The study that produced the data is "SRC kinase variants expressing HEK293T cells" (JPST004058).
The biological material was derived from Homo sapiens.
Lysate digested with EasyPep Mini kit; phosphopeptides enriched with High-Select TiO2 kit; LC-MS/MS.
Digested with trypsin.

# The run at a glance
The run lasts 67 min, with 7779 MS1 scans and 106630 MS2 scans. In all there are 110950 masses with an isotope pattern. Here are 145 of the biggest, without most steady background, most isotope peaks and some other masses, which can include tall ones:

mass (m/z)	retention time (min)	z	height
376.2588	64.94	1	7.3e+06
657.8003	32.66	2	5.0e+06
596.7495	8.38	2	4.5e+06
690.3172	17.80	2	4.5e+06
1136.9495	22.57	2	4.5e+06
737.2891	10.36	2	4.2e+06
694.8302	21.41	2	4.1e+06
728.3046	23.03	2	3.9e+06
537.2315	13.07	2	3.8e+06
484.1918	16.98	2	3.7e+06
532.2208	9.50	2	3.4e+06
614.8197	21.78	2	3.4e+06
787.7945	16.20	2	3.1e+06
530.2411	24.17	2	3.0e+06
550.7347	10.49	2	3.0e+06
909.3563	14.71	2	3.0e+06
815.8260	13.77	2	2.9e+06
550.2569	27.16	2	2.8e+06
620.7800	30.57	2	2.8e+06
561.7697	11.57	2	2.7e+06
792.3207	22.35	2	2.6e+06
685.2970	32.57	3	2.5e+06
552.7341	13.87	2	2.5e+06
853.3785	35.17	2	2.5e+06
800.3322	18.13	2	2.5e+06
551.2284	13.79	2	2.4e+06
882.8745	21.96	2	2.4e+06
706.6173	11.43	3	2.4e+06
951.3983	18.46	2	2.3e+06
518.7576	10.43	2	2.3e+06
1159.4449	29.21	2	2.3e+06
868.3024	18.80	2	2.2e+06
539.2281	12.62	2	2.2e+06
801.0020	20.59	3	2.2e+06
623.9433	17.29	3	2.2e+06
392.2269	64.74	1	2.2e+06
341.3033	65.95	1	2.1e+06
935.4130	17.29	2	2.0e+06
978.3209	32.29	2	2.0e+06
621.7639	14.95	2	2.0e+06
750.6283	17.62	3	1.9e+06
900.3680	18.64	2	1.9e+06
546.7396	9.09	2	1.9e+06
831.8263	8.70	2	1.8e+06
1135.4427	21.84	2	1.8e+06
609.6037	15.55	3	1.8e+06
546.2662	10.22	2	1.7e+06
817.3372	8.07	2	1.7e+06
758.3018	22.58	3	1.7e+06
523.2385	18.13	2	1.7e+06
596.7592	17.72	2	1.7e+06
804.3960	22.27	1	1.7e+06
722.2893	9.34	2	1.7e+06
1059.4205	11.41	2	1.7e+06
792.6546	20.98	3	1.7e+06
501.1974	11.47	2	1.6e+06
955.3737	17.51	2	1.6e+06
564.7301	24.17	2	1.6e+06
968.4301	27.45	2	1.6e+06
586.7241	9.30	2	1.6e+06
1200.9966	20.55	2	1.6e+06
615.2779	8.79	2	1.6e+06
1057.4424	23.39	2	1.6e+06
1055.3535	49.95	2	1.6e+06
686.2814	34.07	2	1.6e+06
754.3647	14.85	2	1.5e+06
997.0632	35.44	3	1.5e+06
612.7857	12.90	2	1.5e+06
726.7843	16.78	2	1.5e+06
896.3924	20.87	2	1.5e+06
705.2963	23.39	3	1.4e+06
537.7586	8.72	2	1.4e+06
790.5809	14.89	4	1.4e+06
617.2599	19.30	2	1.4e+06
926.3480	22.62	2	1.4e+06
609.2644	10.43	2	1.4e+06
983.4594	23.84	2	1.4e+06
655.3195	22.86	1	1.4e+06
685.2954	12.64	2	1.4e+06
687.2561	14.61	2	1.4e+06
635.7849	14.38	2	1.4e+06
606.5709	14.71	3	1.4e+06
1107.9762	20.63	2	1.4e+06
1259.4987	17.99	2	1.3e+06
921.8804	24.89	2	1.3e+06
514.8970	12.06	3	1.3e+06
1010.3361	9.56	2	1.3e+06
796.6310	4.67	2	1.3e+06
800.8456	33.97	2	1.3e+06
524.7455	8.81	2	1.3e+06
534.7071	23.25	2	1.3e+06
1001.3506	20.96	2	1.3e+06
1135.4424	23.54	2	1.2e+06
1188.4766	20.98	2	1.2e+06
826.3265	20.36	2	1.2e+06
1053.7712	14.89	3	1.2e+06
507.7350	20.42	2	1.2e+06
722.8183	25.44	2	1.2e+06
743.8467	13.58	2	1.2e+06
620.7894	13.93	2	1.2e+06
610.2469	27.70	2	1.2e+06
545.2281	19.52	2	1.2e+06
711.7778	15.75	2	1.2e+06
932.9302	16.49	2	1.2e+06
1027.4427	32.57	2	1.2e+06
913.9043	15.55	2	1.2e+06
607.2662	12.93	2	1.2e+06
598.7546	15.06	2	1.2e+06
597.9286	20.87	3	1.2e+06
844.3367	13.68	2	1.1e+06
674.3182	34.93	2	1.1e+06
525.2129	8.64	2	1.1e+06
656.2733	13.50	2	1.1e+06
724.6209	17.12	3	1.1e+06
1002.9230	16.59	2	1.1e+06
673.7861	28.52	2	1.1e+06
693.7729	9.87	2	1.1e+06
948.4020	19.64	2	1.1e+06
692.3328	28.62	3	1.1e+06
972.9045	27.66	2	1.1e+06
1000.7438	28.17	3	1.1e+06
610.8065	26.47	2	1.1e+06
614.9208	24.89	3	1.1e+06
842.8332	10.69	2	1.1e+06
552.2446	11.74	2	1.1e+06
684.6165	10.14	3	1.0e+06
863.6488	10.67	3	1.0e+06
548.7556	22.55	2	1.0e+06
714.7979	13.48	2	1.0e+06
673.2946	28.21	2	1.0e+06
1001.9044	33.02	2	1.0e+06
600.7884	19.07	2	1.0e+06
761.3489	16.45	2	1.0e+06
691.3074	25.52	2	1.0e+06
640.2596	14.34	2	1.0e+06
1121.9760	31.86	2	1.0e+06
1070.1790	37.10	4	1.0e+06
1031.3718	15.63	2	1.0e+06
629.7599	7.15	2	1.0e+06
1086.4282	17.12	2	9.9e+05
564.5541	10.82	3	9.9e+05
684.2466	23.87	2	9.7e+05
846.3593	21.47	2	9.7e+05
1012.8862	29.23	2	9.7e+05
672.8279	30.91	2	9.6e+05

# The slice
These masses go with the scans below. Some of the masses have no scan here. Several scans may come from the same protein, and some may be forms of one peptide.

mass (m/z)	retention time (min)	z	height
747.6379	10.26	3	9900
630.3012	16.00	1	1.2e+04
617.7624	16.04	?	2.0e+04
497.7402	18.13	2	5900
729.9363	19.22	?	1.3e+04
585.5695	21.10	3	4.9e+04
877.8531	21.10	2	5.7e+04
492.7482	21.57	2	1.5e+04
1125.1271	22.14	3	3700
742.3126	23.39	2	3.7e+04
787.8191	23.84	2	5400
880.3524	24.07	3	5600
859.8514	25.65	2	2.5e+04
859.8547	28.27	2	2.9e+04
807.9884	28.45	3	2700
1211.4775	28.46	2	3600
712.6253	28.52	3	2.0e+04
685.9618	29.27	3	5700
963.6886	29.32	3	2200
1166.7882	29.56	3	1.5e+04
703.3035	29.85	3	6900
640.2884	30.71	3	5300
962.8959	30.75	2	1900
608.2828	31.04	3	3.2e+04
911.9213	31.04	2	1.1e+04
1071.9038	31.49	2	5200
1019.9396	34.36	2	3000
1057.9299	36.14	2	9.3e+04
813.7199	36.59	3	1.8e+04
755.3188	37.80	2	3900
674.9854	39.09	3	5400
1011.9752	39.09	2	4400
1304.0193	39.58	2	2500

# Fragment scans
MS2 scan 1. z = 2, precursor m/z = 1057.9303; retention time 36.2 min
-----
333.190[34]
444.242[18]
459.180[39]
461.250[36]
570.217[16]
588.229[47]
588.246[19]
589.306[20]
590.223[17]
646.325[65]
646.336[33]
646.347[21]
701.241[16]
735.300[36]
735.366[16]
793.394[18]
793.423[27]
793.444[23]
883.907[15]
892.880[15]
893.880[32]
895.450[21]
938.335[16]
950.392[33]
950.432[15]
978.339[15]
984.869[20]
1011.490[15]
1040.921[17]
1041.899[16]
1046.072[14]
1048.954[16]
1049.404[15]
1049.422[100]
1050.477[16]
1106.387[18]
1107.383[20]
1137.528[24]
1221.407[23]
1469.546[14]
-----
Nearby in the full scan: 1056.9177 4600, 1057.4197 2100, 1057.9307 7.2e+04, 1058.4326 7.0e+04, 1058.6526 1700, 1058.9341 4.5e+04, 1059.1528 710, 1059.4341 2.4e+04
Peak labels: 333.19 is y2 | 461.25 is y3 | 589.31 is y4 | 646.34 is y5 | 793.39 is y6 | 1137.53 is y9 | 892.88 is y13 2+ | 459.18 is b4 | 588.23 is b5 | 735.30 is b6 | 978.34 is b7 | 1106.39 is b8 | 1221.41 is b9 | 1469.55 is b11 | 570.22 is b5-H2O | 1049.42 is p-NH3 2+ | 1107.38 is b8 M+1
Peptide call: SENQEFY[Phospho]QDTFGQQWK, probability 99%
From: Heterogeneous nuclear ribonucleoprotein Q (SYNCRIP, O60506)

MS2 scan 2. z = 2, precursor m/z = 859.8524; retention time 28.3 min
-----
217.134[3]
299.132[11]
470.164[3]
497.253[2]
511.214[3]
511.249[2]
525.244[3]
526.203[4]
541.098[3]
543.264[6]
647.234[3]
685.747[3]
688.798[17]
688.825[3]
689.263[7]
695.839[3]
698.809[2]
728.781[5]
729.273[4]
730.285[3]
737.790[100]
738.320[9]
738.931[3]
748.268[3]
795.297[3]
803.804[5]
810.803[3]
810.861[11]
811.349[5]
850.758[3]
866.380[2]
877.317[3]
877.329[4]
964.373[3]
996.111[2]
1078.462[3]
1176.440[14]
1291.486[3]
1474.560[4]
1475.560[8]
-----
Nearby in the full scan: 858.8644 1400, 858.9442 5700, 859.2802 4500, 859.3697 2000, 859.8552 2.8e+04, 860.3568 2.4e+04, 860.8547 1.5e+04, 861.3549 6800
Peak labels: 526.20 is y4 | 689.26 is y5 | 877.33 is y7 | 964.37 is y8 | 1176.44 is y10 | 1474.56 is y13 | 737.79 is y13 2+ | 543.26 is b5 | 866.38 is y8-H3PO4 | 1078.46 is y10-H3PO4 | 688.80 is y13-H3PO4 2+ | 728.78 is y13-H2O 2+ | 729.27 is y13-NH3 2+ | 525.24 is b5-H2O | 738.32 is b7-NH3 | 217.13 is a2 | 810.86 is p-H3PO4 2+ | 511.21 is int PSNPD
Peptide call: LMPSNPDSGMYS[Phospho]PSR, probability 55%; else LMPSNPDSGMYSPS[Phospho]R, probability 30%
The peaks do not settle the modification site.
From: AT-rich interactive domain-containing protein 1A (ARID1A, O14497)

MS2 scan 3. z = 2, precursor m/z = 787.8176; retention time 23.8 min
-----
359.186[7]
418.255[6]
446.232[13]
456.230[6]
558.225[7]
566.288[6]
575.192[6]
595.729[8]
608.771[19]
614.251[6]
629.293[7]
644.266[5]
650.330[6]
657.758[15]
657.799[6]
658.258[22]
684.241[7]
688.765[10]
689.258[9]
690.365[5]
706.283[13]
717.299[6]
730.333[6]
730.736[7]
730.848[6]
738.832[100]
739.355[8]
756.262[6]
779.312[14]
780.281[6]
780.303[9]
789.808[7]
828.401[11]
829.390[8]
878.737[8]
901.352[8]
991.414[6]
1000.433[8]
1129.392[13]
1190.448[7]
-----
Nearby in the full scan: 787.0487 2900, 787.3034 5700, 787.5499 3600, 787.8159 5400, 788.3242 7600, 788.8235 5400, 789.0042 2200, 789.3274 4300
Peak labels: 446.23 is y4 | 828.40 is y8 | 1000.43 is y10 | 657.76 is y12 2+ | 706.28 is y13 2+ | 575.19 is b4 | 1129.39 is b10 | 739.36 is y7-H2O | 608.77 is y12-H3PO4 2+ | 738.83 is p-H3PO4 2+ | 779.31 is p-NH3 2+ | 658.26 is y12 2+ M+1
Peptide call: YPS[Phospho]FGDASSHPSSR, probability 75%; else YPSFGDAS[Phospho]SHPSSR, probability 5%; else YPSFGDASS[Phospho]HPSSR, probability 5%
The peaks do not settle the modification site.
From: Fibroblast growth factor receptor substrate 2 (FRS2, Q8WU20)

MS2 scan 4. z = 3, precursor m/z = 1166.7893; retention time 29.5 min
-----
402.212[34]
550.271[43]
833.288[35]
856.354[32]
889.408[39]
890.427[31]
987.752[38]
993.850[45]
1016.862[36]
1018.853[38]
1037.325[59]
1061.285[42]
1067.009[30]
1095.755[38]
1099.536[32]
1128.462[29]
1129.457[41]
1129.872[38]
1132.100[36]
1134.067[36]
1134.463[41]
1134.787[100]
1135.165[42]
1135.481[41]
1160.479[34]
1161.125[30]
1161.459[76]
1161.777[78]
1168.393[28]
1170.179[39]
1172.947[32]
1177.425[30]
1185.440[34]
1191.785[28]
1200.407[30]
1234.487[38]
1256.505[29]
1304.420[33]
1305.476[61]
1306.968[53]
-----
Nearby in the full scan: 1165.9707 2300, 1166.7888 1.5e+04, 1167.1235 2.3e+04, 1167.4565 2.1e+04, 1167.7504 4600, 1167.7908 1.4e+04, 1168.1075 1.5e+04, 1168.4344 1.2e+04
Peak labels: 889.41 is y8 | 1099.54 is y10 | 550.27 is y10 2+ | 1200.41 is b21 2+ | 1305.48 is b23 2+
Peptide call: ESES[Phospho]ALMEDRDESEVSDEGGS[Phospho]PISSEGQEPR, probability 15%; else ESES[Phospho]ALMEDRDESEVS[Phospho]DEGGSPISSEGQEPR, probability 10%; else ES[Phospho]ESALMEDRDESEVSDEGGS[Phospho]PISSEGQEPR, probability 10%; else ESES[Phospho]ALMEDRDES[Phospho]EVSDEGGSPISSEGQEPR, probability 10%; else another sequence or form, probability 55%
The peaks do not settle the modification site.
From: Cyclin-G-associated kinase (GAK, O14976), if the peptide is right

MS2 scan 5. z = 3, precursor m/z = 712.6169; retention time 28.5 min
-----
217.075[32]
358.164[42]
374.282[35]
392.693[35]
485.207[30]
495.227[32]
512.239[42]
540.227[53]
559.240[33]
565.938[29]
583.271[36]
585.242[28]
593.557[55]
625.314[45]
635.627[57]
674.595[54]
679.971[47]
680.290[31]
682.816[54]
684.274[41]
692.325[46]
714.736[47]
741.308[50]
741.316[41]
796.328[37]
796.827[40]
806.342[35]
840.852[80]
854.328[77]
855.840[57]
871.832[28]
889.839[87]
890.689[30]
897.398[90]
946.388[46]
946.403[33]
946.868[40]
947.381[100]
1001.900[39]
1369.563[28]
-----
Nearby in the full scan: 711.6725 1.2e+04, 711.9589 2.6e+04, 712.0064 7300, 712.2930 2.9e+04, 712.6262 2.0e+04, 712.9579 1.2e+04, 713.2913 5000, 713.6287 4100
Peak labels: 485.21 is y8 2+ | 585.24 is y10 2+ | 854.33 is y14 2+ | 889.84 is y15 2+ | 946.39 is y16 2+ | 358.16 is b3 | 392.69 is y7-H2O 2+ | 684.27 is y12-H3PO4 2+ | 840.85 is y15-H3PO4 2+ | 897.40 is y16-H3PO4 2+ | 1001.90 is y17-H2O 2+ | 540.23 is b5-H2O | 679.97 is p-H3PO4 3+
Peptide call: DELAELS[Phospho]EAES[Phospho]EGDEKPK, probability 90%
From: Chromodomain-helicase-DNA-binding protein 9 (CHD9, Q3L8U1)

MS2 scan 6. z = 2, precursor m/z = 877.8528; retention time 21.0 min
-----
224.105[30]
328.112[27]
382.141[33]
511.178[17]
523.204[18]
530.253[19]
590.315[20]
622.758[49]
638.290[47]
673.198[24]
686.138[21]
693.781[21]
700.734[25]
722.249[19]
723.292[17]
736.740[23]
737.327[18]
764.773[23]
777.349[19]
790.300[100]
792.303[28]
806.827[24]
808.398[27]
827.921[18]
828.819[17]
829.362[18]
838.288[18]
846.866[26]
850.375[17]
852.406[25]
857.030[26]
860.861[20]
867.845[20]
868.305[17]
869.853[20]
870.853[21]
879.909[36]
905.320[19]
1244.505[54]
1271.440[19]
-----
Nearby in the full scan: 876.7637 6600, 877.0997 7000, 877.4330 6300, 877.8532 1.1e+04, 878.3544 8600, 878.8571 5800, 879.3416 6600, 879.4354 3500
Peak labels: 790.30 is y6 | 905.32 is y7 | 1244.51 is y10 | 622.76 is y10 2+ | 382.14 is b3 | 511.18 is b4 | 850.38 is b7
Peptide call: MSYEPNKDPY[Phospho]GSMR, probability 85%; else another sequence or form, probability 15%
From: AT-rich interactive domain-containing protein 1A (ARID1A, O14497)

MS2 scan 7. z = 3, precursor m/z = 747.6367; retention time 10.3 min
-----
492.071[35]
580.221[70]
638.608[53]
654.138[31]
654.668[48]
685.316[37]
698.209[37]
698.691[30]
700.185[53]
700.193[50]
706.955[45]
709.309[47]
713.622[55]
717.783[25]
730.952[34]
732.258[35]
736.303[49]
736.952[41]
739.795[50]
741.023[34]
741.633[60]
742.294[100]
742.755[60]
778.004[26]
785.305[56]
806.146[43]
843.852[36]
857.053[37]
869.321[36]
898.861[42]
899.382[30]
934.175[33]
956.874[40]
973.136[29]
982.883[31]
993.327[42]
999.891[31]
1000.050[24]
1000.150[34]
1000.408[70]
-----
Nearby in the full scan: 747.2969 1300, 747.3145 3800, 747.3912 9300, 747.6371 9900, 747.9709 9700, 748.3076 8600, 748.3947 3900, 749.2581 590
Peak labels: 785.31 is y13 2+ | 898.86 is y15 2+ | 999.89 is y17 2+ | 869.32 is b15 2+ | 741.63 is p-H2O 3+
Peptide call: NQSDINHSTSGSHY[Phospho]ENSQR, probability 60%; else another sequence or form, probability 40%
From: Trinucleotide repeat-containing gene 6A protein (TNRC6A, Q8NDV7), if the peptide is right

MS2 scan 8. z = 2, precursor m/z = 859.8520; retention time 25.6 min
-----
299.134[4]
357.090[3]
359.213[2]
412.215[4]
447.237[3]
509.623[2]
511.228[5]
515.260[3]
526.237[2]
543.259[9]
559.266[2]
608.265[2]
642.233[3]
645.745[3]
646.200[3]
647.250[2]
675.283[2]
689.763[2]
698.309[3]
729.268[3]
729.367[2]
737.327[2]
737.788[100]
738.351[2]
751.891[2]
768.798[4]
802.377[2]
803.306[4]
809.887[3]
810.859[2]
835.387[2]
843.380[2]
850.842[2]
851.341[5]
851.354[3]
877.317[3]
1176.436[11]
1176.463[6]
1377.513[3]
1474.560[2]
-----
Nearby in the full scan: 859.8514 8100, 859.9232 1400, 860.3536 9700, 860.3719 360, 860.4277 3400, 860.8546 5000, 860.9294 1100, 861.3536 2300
Peak labels: 877.32 is y7 | 1176.44 is y10 | 645.75 is y11 2+ | 1377.51 is y12 | 1474.56 is y13 | 737.79 is y13 2+ | 803.31 is y14 2+ | 543.26 is b5 | 729.27 is y13-NH3 2+ | 526.24 is b5-NH3 | 737.33 is b7-H2O | 515.26 is a5 | 810.86 is p-H3PO4 2+ | 850.84 is p-H2O 2+ | 851.34 is p-NH3 2+ | 299.13 is int PSN
Peptide call: LMPSNPDSGMY[Phospho]SPSR, probability 50%; else LMPSNPDSGMYS[Phospho]PSR, probability 30%; else LMPSNPDSGMYSPS[Phospho]R, probability 10%
The peaks do not settle the modification site.
From: AT-rich interactive domain-containing protein 1A (ARID1A, O14497)

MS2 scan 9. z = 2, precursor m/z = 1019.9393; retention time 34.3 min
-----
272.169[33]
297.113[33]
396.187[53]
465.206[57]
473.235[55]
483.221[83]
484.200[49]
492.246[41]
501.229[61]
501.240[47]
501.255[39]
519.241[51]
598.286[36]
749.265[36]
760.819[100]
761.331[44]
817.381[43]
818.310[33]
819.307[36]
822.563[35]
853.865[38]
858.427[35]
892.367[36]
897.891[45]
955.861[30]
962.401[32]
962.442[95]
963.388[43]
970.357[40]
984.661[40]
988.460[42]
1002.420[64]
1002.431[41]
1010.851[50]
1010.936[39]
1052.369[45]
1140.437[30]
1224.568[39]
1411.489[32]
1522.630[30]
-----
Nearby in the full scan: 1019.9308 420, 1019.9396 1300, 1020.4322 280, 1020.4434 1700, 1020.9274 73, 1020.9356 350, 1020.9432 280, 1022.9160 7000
Peak labels: 818.31 is y6 | 760.82 is y12 2+ | 853.87 is y14 2+ | 519.24 is b6 | 858.43 is b9 | 501.23 is b6-H2O | 598.29 is b7-H2O | 1010.94 is p-H2O 2+
Peptide call: STGSSVPELEYAAAEY[Phospho]ER, probability 55%; else another sequence or form, probability 45%
From: Nephrocystin-3 (NPHP3, Q7Z494), if the peptide is right

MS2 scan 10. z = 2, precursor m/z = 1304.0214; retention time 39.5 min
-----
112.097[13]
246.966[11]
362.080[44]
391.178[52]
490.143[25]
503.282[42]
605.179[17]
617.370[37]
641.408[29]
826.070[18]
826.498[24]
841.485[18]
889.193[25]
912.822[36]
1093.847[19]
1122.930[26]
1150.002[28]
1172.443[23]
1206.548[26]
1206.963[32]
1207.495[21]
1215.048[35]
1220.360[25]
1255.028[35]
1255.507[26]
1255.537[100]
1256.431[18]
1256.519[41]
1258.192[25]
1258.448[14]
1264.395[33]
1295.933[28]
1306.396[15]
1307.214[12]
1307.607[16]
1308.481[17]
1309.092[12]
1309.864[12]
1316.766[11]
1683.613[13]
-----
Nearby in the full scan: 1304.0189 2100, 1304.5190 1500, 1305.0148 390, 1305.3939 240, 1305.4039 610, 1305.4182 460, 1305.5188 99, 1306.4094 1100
Peak labels: 503.28 is y5 | 826.50 is y8 | 1206.96 is y22 2+ | 362.08 is b3 | 490.14 is b5 | 605.18 is b6 | 1255.03 is p-H3PO4 2+ | 1255.54 is p-H3PO4 2+ M+1
Peptide call: HGS[Phospho]GADSDY[Phospho]ENTQSGDPLLGLEGK, probability 55%; else HGS[Phospho]GADS[Phospho]DYENTQSGDPLLGLEGK, probability 10%; else HGS[Phospho]GADSDYENTQS[Phospho]GDPLLGLEGK, probability 10%; else another sequence or form, probability 25%
The peaks do not settle the modification site.
From: ARF GTPase-activating protein GIT1 (GIT1, Q9Y2X7), if the peptide is right

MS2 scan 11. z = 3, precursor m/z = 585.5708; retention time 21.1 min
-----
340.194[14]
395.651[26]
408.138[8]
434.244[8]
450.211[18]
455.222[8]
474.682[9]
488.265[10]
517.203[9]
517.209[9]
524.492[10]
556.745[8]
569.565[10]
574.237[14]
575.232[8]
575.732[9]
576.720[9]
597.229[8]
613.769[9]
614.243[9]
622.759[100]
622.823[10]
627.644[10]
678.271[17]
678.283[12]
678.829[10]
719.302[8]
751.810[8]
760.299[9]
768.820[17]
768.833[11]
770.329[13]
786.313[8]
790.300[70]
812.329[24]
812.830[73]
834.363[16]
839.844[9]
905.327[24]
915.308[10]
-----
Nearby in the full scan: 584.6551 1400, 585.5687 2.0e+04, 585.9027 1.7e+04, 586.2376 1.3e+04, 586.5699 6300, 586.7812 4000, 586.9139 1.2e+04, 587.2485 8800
Same neutral mass as scan 6, in a different charge state and at about the same time. The peaks in common include scan 6's y6, y7 and y10 2+.
Peak labels: 450.21 is y4 | 790.30 is y6 | 395.65 is y6 2+ | 905.33 is y7 | 517.21 is y8 2+ | 574.24 is y9 2+ | 622.76 is y10 2+ | 768.82 is y12 2+ | 812.33 is y13 2+ | 614.24 is y10-NH3 2+ | 678.27 is y11-H2O 2+ | 760.30 is y12-NH3 2+ | 455.22 is int PNKD
Peptide call: MSYEPNKDPY[Phospho]GSMR, probability 99%
From: AT-rich interactive domain-containing protein 1A (ARID1A, O14497)

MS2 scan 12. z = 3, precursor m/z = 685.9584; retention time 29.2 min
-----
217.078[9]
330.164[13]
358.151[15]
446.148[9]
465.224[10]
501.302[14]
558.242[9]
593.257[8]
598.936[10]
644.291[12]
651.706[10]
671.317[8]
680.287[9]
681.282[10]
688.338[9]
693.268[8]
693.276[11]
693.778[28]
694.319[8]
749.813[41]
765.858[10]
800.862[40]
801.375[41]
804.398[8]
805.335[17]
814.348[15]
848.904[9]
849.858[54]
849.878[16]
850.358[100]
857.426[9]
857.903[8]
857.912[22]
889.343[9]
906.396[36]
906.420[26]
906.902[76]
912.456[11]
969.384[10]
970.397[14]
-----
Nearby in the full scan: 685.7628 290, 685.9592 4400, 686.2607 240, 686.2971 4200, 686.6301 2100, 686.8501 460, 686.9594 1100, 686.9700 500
Compared with scan 5, the neutral mass is about 79.98 Da lighter. Shifted by that mass, divided by the ion's charge: scan 5's y14 2+ to 814.35, y15 2+ to 849.86, y16 2+ to 906.40.
Peak labels: 501.30 is y4 | 969.38 is y8 | 693.28 is y12 2+ | 749.81 is y13 2+ | 814.35 is y14 2+ | 849.86 is y15 2+ | 906.40 is y16 2+ | 558.24 is b5 | 671.32 is b6 | 644.29 is y12-H3PO4 2+ | 805.34 is y14-H2O 2+ | 800.86 is y15-H3PO4 2+ | 857.43 is y16-H3PO4 2+ | 217.08 is a2 | 330.16 is a3 | 680.29 is p-NH3 3+ | 850.36 is y15 2+ M+1 | 906.90 is y16 2+ M+1
Peptide call: DELAELSEAES[Phospho]EGDEKPK, probability 80%; else DELAELS[Phospho]EAESEGDEKPK, probability 10%
The peaks do not settle the modification site.
From: Chromodomain-helicase-DNA-binding protein 9 (CHD9, Q3L8U1)

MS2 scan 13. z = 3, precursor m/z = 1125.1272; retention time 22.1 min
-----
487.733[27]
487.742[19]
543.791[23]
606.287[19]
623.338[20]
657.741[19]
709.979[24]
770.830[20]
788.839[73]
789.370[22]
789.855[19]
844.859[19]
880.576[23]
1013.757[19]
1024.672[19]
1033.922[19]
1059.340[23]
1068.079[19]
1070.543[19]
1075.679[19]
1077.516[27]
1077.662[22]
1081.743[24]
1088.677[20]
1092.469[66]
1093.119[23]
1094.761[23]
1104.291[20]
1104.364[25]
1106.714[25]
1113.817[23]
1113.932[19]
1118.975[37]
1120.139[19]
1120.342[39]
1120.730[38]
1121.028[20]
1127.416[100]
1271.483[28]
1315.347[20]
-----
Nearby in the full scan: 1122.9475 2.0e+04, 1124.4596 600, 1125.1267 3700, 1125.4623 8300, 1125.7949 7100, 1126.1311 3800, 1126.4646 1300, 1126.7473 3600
Peak labels: 606.29 is y6 | 487.73 is y10 2+ | 788.84 is y16 2+ | 844.86 is y17-NH3 2+ | 1092.47 is p-H3PO4 3+
Peptide call: QPGSTAQY[Phospho]DAGAGSPEAEPTDSDSPPSSSADASR, probability 40%; else QPGSTAQYDAGAGS[Phospho]PEAEPTDSDSPPSSSADASR, probability 10%; else QPGS[Phospho]TAQYDAGAGSPEAEPTDSDSPPSSSADASR, probability 5%; else another sequence or form, probability 45%
The peaks do not settle the modification site.
From: Cyclin-G-associated kinase (GAK, O14976), if the peptide is right

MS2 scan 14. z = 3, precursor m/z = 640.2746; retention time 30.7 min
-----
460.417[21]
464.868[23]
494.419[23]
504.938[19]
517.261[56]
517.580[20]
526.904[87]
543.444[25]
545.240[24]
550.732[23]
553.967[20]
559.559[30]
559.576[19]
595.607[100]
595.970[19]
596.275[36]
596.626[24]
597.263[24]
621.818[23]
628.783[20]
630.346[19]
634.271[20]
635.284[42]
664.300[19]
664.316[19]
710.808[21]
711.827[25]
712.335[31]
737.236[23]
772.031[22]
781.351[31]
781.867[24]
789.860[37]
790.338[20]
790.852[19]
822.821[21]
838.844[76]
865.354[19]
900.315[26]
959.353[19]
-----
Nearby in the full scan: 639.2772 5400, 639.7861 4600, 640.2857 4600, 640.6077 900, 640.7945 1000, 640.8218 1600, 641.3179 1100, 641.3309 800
Peak labels: 711.83 is y12 2+ | 838.84 is y14 2+ | 597.26 is y15 3+ | 789.86 is y14-H3PO4 2+ | 634.27 is p-H2O 3+ | 712.34 is y12 2+ M+1
Peptide call: EISS[Phospho]PARPC[Carbamidomethyl]SFEEAMK, probability 40%; else EIS[Phospho]SPARPC[Carbamidomethyl]SFEEAMK, probability 10%; else another sequence or form, probability 50%
The peaks do not settle the modification site.
From: Nuclear factor of activated T-cells 5 (NFAT5, O94916), if the peptide is right

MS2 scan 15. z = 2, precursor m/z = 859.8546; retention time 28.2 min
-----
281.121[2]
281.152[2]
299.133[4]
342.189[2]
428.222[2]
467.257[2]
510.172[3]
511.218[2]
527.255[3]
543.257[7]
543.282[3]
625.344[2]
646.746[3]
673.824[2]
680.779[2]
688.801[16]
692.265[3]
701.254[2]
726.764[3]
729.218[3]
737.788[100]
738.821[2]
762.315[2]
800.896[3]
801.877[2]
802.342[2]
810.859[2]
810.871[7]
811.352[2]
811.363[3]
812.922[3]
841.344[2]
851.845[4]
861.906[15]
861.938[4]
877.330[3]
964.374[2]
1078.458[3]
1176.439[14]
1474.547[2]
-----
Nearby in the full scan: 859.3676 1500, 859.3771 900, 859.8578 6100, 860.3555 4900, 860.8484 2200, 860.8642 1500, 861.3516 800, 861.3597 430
Peak labels: 877.33 is y7 | 964.37 is y8 | 1176.44 is y10 | 1474.55 is y13 | 737.79 is y13 2+ | 342.19 is b3 | 543.26 is b5 | 428.22 is y4-H3PO4 | 1078.46 is y10-H3PO4 | 688.80 is y13-H3PO4 2+ | 810.86 is p-H3PO4 2+ | 299.13 is int PSN | 511.22 is int PSNPD | 811.36 is p-H3PO4 2+ M+1
Peptide call: LMPSNPDSGMYS[Phospho]PSR, probability 70%; else LMPSNPDSGMYSPS[Phospho]R, probability 15%; else another sequence or form, probability 15%
The peaks do not settle the modification site.
From: AT-rich interactive domain-containing protein 1A (ARID1A, O14497)

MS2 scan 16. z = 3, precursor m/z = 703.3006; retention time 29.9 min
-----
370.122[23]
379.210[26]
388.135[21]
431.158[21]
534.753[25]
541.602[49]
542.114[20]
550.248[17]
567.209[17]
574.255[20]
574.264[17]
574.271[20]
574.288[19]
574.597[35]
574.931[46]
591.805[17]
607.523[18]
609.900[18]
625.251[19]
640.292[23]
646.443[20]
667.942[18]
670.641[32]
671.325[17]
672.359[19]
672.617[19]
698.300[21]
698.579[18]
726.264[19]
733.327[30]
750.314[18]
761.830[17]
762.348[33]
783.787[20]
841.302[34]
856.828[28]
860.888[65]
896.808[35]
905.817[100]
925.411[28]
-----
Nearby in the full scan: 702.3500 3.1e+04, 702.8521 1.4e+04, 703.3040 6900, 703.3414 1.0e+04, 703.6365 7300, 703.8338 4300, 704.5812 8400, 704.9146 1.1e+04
Peak labels: 640.29 is y10 2+ | 733.33 is y11 2+ | 860.89 is y14 2+ | 574.26 is y14 3+ | 925.41 is y15 2+ | 388.14 is b3 | 370.12 is b3-H2O | 625.25 is b6-H2O | 670.64 is p-H3PO4 3+ | 574.60 is y14 3+ M+1 | 574.93 is y14 3+ M+2
Peptide call: EEEPTGWEEPS[Phospho]PESIRR, probability 60%; else EEEPTGWEEPSPES[Phospho]IRR, probability 25%
The peaks do not settle the modification site.
From: Trinucleotide repeat-containing gene 6A protein (TNRC6A, Q8NDV7)

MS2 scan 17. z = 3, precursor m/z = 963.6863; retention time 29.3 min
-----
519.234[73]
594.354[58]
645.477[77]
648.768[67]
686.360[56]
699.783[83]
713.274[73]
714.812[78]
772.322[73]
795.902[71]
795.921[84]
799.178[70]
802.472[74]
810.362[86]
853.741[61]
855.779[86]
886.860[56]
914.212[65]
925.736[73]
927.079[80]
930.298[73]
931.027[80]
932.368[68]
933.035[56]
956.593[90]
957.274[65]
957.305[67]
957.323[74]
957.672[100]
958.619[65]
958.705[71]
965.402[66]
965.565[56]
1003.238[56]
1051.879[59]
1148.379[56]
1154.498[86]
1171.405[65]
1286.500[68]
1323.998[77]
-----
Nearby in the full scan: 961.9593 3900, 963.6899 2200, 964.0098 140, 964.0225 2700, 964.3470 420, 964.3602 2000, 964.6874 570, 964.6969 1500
Peak labels: 810.36 is y7 | 1154.50 is y10 | 1148.38 is b18 2+ | 648.77 is y11-H2O 2+ | 931.03 is p-H3PO4 3+ | 957.67 is p-H2O 3+
Peptide call: SKDY[Phospho]DVY[Phospho]SDNDIC[Carbamidomethyl]SQESEDNFAK, probability 30%; else S[Phospho]KDYDVY[Phospho]SDNDIC[Carbamidomethyl]SQESEDNFAK, probability 10%; else S[Phospho]KDY[Phospho]DVYSDNDIC[Carbamidomethyl]SQESEDNFAK, probability 5%; else SKDYDVY[Phospho]S[Phospho]DNDIC[Carbamidomethyl]SQESEDNFAK, probability 5%; else another sequence or form, probability 50%
The peaks do not settle the modification site.
From: Zinc finger CCCH domain-containing protein 8 (ZC3H8, Q8N5P1), if the peptide is right

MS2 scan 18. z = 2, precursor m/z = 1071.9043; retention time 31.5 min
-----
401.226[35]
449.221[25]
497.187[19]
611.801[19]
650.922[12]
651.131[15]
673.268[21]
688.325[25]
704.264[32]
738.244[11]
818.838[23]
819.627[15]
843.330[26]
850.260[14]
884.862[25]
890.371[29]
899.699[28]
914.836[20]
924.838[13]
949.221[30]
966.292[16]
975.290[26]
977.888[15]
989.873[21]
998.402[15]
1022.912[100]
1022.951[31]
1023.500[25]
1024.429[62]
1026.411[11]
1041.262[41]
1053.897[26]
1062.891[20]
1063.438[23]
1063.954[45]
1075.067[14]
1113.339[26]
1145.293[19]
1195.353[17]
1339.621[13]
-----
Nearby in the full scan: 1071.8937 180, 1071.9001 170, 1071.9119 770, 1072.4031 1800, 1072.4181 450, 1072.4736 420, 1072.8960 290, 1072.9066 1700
Peak labels: 497.19 is y4 | 924.84 is b14 2+ | 1022.91 is p-H3PO4 2+ | 1062.89 is p-H2O 2+
Peptide call: Y[Phospho]REVRDEDDDWSSDEF, probability 35%; else YREVRDEDDDWS[Phospho]SDEF, probability 15%; else YREVRDEDDDWSS[Phospho]DEF, probability 10%; else another sequence or form, probability 40%
The peaks do not settle the modification site.
From: DNA-directed RNA polymerase II subunit GRINL1A (POLR2M, P0CAP2), if the peptide is right

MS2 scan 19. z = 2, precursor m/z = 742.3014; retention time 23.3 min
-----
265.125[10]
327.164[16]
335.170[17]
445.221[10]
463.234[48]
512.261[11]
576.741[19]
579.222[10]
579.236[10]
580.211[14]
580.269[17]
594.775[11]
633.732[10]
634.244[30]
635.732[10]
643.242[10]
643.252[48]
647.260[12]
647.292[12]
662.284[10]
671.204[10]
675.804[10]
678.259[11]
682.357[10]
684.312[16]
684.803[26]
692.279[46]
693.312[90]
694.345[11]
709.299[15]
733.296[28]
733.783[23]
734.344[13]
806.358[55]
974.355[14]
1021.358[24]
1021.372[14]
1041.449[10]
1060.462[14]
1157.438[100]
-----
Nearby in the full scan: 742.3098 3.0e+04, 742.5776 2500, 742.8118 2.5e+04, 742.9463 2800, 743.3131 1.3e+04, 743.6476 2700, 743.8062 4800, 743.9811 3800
Peak labels: 335.17 is y3 | 463.23 is y4 | 709.30 is y6 | 806.36 is y7 | 1157.44 is y10 | 579.22 is y10 2+ | 643.25 is y11 2+ | 327.16 is b3 | 678.26 is b6 | 1021.37 is b9 | 445.22 is y4-H2O | 692.28 is y6-NH3 | 634.24 is y11-H2O 2+ | 580.27 is b6-H3PO4 | 693.31 is p-H3PO4 2+ | 733.30 is p-H2O 2+ | 733.78 is p-NH3 2+
Peptide call: TPQPSS[Phospho]PMDQMGK, probability 75%; else TPQPS[Phospho]SPMDQMGK, probability 25%
The peaks do not settle the modification site.
From: AT-rich interactive domain-containing protein 1A (ARID1A, O14497)

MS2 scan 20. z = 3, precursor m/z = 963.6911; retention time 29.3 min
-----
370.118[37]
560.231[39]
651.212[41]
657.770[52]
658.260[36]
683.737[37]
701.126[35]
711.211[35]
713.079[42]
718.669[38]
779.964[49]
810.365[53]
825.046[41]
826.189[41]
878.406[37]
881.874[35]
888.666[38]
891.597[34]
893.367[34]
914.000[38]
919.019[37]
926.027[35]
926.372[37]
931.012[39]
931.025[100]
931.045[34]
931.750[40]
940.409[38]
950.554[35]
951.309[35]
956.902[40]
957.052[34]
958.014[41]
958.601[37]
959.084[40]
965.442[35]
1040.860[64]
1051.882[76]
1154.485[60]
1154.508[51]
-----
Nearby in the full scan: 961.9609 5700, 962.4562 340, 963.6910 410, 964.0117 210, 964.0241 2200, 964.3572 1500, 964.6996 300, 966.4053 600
Peak labels: 810.37 is y7 | 1154.49 is y10 | 657.77 is y11 2+ | 931.03 is p-H3PO4 3+ | 958.01 is p-NH3 3+
Peptide call: SKDY[Phospho]DVY[Phospho]SDNDIC[Carbamidomethyl]SQESEDNFAK, probability 30%; else S[Phospho]KDYDVY[Phospho]SDNDIC[Carbamidomethyl]SQESEDNFAK, probability 10%; else S[Phospho]KDY[Phospho]DVYSDNDIC[Carbamidomethyl]SQESEDNFAK, probability 5%; else SKDYDVY[Phospho]S[Phospho]DNDIC[Carbamidomethyl]SQESEDNFAK, probability 5%; else another sequence or form, probability 50%
The peaks do not settle the modification site.
From: Zinc finger CCCH domain-containing protein 8 (ZC3H8, Q8N5P1), if the peptide is right

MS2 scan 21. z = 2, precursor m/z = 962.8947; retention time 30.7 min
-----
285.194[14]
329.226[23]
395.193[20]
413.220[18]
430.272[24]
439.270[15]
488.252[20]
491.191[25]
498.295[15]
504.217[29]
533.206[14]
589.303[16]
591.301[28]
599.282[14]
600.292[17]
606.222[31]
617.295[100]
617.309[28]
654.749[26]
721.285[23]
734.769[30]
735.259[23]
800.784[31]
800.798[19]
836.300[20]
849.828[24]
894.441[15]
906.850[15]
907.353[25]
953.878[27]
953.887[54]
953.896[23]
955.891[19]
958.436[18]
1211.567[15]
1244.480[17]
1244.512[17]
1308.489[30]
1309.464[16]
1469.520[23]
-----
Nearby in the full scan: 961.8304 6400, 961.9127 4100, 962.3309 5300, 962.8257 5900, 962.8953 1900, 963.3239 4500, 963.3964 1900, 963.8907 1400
Peak labels: 491.19 is y3 | 721.29 is y5 | 836.30 is y6 | 606.22 is y9 2+ | 1308.49 is y10 | 654.75 is y10 2+ | 734.77 is y11 2+ | 617.30 is b5 | 958.44 is b8 | 599.28 is b5-H2O | 894.44 is b8-CH4SO | 589.30 is a5 | 953.89 is p-H2O 2+
Peptide call: LLTEC[Carbamidomethyl]PPM[Oxidation]MDTEY[Phospho]TK, probability 70%; else LLTEC[Carbamidomethyl]PPMM[Oxidation]DTEY[Phospho]TK, probability 30%
The peaks do not settle the modification site.
From: Exportin-2 (CSE1L, P55060)

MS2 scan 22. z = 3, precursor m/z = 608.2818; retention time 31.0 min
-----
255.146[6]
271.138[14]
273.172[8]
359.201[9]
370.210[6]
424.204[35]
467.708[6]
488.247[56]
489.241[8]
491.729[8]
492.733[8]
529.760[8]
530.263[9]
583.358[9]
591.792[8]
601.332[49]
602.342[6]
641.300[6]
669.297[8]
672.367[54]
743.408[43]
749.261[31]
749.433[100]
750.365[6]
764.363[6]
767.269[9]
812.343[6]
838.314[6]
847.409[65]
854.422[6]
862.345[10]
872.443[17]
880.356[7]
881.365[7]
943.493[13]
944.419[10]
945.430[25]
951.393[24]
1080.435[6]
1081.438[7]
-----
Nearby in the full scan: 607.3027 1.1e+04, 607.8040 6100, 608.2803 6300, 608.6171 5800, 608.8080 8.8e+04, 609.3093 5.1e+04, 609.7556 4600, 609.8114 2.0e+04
Peak labels: 359.20 is y3 | 488.25 is y4 | 601.33 is y5 | 672.37 is y6 | 743.41 is y7 | 872.44 is y8 | 943.49 is y9 | 847.41 is y15 2+ | 767.27 is b6 | 880.36 is b7 | 951.39 is b8 | 1080.44 is b9 | 255.15 is y2-NH3 | 854.42 is y8-H2O | 669.30 is b6-H3PO4 | 749.26 is b6-H2O | 862.35 is b7-H2O | 491.73 is b9-H3PO4 2+ | 881.37 is b7 M+1 | 1081.44 is b9 M+1
Peptide call: ENS[Phospho]REALAEAALESPR, probability 99%
From: Na(+)/H(+) exchange regulatory cofactor NHE-RF1 (NHERF1, O14745)

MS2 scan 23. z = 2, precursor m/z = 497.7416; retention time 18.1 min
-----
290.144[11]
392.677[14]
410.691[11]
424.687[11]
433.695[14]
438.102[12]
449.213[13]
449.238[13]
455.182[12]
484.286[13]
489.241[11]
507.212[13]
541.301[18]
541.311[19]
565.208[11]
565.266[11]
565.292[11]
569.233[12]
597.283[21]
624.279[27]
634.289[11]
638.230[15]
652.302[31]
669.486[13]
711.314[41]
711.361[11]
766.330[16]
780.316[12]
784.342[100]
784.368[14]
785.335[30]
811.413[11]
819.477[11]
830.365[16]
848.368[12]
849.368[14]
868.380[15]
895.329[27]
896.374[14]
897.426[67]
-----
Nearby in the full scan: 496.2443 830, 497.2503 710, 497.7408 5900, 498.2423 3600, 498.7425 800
Peak labels: 484.29 is y4 | 541.31 is y5 | 784.34 is y6 | 392.68 is y6 2+ | 897.43 is y7 | 449.21 is y7 2+ | 624.28 is b5 | 711.31 is b6 | 848.37 is b7 | 424.69 is b7 2+ | 766.33 is y6-H2O | 830.37 is b7-H2O
Peptide call: PLY[Phospho]GISHK, probability 99%
From: BEN domain-containing protein 3 (BEND3, Q5T5X7)

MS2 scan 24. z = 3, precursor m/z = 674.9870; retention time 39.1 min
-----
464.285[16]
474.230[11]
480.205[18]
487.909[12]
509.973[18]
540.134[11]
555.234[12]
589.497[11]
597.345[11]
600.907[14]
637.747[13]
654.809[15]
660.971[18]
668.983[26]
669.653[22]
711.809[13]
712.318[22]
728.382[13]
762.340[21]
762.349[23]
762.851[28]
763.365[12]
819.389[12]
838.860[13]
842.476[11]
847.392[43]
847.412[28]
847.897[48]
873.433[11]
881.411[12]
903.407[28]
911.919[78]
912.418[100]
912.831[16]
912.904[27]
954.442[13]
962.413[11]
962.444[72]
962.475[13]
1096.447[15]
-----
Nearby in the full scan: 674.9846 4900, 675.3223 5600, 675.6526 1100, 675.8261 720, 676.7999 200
Peak labels: 711.81 is y11 2+ | 762.34 is y12 2+ | 847.39 is y14 2+ | 911.92 is y15 2+ | 962.44 is y16 2+ | 881.41 is b15 2+ | 903.41 is y15-NH3 2+ | 668.98 is p-H2O 3+ | 847.90 is y14 2+ M+1 | 912.42 is y15 2+ M+1
Peptide call: VTEGLTDVILY[Phospho]HQPDDK, probability 90%
From: Heterogeneous nuclear ribonucleoprotein Q (SYNCRIP, O60506)

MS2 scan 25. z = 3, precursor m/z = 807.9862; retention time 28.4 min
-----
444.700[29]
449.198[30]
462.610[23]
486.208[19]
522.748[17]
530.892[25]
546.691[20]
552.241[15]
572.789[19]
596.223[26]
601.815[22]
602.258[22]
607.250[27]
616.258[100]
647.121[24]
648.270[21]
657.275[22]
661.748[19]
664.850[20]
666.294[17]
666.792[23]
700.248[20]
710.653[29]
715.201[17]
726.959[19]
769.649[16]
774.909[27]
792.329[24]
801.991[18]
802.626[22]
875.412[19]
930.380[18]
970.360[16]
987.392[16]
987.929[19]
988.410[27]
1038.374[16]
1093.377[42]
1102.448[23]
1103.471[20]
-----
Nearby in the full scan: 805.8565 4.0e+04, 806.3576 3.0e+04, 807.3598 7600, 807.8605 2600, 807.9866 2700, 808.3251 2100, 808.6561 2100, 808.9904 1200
Peak labels: 449.20 is y4 | 792.33 is y7 | 546.69 is y9 2+ | 596.22 is y10 2+ | 988.41 is b8 | 1102.45 is b9 | 616.26 is b10 2+ | 987.39 is b16 2+ | 486.21 is b8-NH3 2+ | 607.25 is b10-H2O 2+ | 657.28 is b11-NH3 2+ | 801.99 is p-H2O 3+
Peptide call: REDEEESLNEVGY[Phospho]DDIGGC[Carbamidomethyl]R, probability 90%
From: Transitional endoplasmic reticulum ATPase (VCP, P55072)

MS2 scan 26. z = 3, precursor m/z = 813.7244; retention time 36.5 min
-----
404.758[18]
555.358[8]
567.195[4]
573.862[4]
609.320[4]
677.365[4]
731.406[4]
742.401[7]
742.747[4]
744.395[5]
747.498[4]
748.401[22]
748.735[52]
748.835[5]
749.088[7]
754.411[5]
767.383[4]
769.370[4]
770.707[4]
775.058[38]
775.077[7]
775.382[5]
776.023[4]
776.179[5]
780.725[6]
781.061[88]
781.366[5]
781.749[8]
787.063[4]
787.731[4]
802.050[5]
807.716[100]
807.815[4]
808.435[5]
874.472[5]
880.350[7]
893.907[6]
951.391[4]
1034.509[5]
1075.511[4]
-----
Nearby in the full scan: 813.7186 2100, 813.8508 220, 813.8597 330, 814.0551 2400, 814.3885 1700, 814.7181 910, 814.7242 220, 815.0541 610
Peak labels: 555.36 is y5 | 404.76 is y7 2+ | 609.32 is y10 2+ | 880.35 is b7 | 951.39 is b8 | 731.41 is y14-H3PO4 2+ | 893.91 is b16-H3PO4 2+ | 781.06 is p-H3PO4 3+ | 807.72 is p-H2O 3+
Peptide call: ENS[Phospho]REALAEAALES[Phospho]PRPALVR, probability 90%
From: Na(+)/H(+) exchange regulatory cofactor NHE-RF1 (NHERF1, O14745)

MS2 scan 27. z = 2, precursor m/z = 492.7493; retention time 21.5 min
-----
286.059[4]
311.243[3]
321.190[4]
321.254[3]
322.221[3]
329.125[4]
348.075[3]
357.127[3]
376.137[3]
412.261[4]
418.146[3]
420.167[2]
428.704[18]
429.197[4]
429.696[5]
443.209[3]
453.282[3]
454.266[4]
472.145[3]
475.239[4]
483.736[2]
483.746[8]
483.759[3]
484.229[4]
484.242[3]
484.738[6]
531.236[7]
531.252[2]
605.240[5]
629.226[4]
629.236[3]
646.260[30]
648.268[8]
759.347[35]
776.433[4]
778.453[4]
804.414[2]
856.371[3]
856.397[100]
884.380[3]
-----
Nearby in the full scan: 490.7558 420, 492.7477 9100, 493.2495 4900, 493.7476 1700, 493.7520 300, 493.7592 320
Peak labels: 418.15 is y2 | 531.24 is y3 | 646.26 is y4 | 759.35 is y5 | 856.40 is y6 | 428.70 is y6 2+ | 454.27 is b4 | 629.24 is y4-NH3 | 311.24 is a3 | 483.75 is p-H2O 2+ | 484.24 is p-NH3 2+ | 472.15 is int DLY[Phospho]
Peptide call: KPLDLY[Phospho]R, probability 99%
From: AT-rich interactive domain-containing protein 1A (ARID1A, O14497)

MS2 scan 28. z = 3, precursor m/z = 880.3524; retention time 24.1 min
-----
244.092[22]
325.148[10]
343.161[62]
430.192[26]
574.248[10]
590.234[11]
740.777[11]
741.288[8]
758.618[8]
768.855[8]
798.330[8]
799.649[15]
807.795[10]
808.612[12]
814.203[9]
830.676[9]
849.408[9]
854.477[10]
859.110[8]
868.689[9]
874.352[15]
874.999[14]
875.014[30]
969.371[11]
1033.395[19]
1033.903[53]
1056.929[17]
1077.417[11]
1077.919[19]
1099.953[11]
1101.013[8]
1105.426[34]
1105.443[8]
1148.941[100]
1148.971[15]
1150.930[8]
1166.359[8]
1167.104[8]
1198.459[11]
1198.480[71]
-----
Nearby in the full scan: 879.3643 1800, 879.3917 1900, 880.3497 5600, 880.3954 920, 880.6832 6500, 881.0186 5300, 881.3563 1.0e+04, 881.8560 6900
Peak labels: 1077.42 is y8 | 969.37 is y15 2+ | 1033.40 is y17 2+ | 1105.43 is y19 2+ | 1148.94 is y20 2+ | 1198.48 is y21 2+ | 244.09 is b2 | 343.16 is b3 | 430.19 is b4 | 574.25 is b6 | 325.15 is b3-H2O | 798.33 is b9-H2O | 874.35 is p-H2O 3+
Peptide call: DQVSGSGANNTEWDTGY[Phospho]DSDERR, probability 75%; else DQVSGSGANNTEWDTGYDS[Phospho]DERR, probability 10%; else another sequence or form, probability 15%
The peaks do not settle the modification site.
From: Fibroblast growth factor receptor substrate 2 (FRS2, Q8WU20)

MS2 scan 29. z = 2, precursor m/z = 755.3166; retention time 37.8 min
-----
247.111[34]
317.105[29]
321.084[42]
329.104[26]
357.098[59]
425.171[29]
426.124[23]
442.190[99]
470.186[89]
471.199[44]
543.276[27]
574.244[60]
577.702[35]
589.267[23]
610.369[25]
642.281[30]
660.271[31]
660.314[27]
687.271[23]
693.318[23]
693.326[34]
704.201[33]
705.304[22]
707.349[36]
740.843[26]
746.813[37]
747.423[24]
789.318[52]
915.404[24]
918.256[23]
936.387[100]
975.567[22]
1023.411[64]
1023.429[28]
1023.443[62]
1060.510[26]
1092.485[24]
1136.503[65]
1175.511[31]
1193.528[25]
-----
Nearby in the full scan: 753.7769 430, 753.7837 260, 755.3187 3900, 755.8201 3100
Peak labels: 936.39 is y7 | 1023.41 is y8 | 1193.53 is y10 | 317.11 is b3 | 574.24 is b6 | 1175.51 is y10-H2O | 470.19 is b5-NH3 | 746.81 is p-NH3 2+
Peptide call: NSDLGSS[Phospho]KS[Phospho]VEVK, probability 70%; else NSDLGS[Phospho]SKS[Phospho]VEVK, probability 10%; else another sequence or form, probability 20%
The peaks do not settle the modification site.
From: Chromodomain-helicase-DNA-binding protein 9 (CHD9, Q3L8U1)

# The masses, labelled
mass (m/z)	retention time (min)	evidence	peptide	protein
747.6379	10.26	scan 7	NQSDINHSTSGSHY[Phospho]ENSQR (uncertain)	TNRC6A, if the peptide is right
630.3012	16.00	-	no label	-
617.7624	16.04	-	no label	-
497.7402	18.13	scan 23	PLY[Phospho]GISHK	BEND3
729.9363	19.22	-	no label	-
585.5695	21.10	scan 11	MSYEPNKDPY[Phospho]GSMR	ARID1A
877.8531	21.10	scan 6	MSYEPNKDPY[Phospho]GSMR	ARID1A
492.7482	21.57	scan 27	KPLDLY[Phospho]R	ARID1A
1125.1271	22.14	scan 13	QPGSTAQY[Phospho]DAGAGSPEAEPTDSDSPPSSSADASR (only a guess)	GAK, if the peptide is right
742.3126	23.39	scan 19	TPQPSS[Phospho]PMDQMGK (site uncertain)	ARID1A
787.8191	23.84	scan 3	YPS[Phospho]FGDASSHPSSR (site uncertain)	FRS2
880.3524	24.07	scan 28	DQVSGSGANNTEWDTGY[Phospho]DSDERR (site uncertain)	FRS2
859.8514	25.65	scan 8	LMPSNPDSGMY[Phospho]SPSR (site uncertain)	ARID1A
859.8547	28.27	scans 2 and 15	LMPSNPDSGMYS[Phospho]PSR (site uncertain)	ARID1A
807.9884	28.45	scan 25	REDEEESLNEVGY[Phospho]DDIGGC[Carbamidomethyl]R	VCP
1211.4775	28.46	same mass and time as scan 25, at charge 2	REDEEESLNEVGY[Phospho]DDIGGC[Carbamidomethyl]R	VCP
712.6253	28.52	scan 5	DELAELS[Phospho]EAES[Phospho]EGDEKPK	CHD9
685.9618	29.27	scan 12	DELAELSEAES[Phospho]EGDEKPK (site uncertain)	CHD9
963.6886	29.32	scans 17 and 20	SKDY[Phospho]DVY[Phospho]SDNDIC[Carbamidomethyl]SQESEDNFAK (only a guess)	ZC3H8, if the peptide is right
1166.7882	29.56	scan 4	ESES[Phospho]ALMEDRDESEVSDEGGS[Phospho]PISSEGQEPR (only a guess)	GAK, if the peptide is right
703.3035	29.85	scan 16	EEEPTGWEEPS[Phospho]PESIRR (site uncertain)	TNRC6A
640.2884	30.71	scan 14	EISS[Phospho]PARPC[Carbamidomethyl]SFEEAMK (only a guess)	NFAT5, if the peptide is right
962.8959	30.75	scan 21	LLTEC[Carbamidomethyl]PPM[Oxidation]MDTEY[Phospho]TK (site uncertain)	CSE1L
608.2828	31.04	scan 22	ENS[Phospho]REALAEAALESPR	NHERF1
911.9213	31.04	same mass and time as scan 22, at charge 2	ENS[Phospho]REALAEAALESPR	NHERF1
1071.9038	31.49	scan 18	Y[Phospho]REVRDEDDDWSSDEF (only a guess)	POLR2M, if the peptide is right
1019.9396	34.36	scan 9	STGSSVPELEYAAAEY[Phospho]ER (uncertain)	NPHP3, if the peptide is right
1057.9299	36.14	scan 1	SENQEFY[Phospho]QDTFGQQWK	SYNCRIP
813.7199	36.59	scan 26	ENS[Phospho]REALAEAALES[Phospho]PRPALVR	NHERF1
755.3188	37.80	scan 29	NSDLGSS[Phospho]KS[Phospho]VEVK (site uncertain)	CHD9
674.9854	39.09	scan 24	VTEGLTDVILY[Phospho]HQPDDK	SYNCRIP
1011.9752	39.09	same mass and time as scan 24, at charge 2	VTEGLTDVILY[Phospho]HQPDDK	SYNCRIP
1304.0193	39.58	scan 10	HGS[Phospho]GADSDY[Phospho]ENTQSGDPLLGLEGK (uncertain)	GIT1, if the peptide is right

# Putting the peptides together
- Scans 1 and 24: 2 peptides of Heterogeneous nuclear ribonucleoprotein Q (SYNCRIP, O60506). These scans cover residues 266-282 and 608-623 of its 623 residues.
- Scans 2, 6, 8, 11, 15, 19 and 27: 4 peptides of AT-rich interactive domain-containing protein 1A (ARID1A, O14497). These scans cover residues 377-389, 1047-1053, 1224-1237 and 1309-1323 of its 2285 residues.
- Scans 3 and 28: 2 peptides of Fibroblast growth factor receptor substrate 2 (FRS2, Q8WU20). These scans cover residues 153-166 and 274-296 of its 508 residues.
- Scans 5, 12 and 29: 2 peptides of Chromodomain-helicase-DNA-binding protein 9 (CHD9, Q3L8U1). These scans cover residues 1462-1479 and 2831-2843 of its 2897 residues.
- Scans 22 and 26: 2 peptides of Na(+)/H(+) exchange regulatory cofactor NHE-RF1 (NHERF1, O14745). These scans cover residues 267-287 of its 358 residues.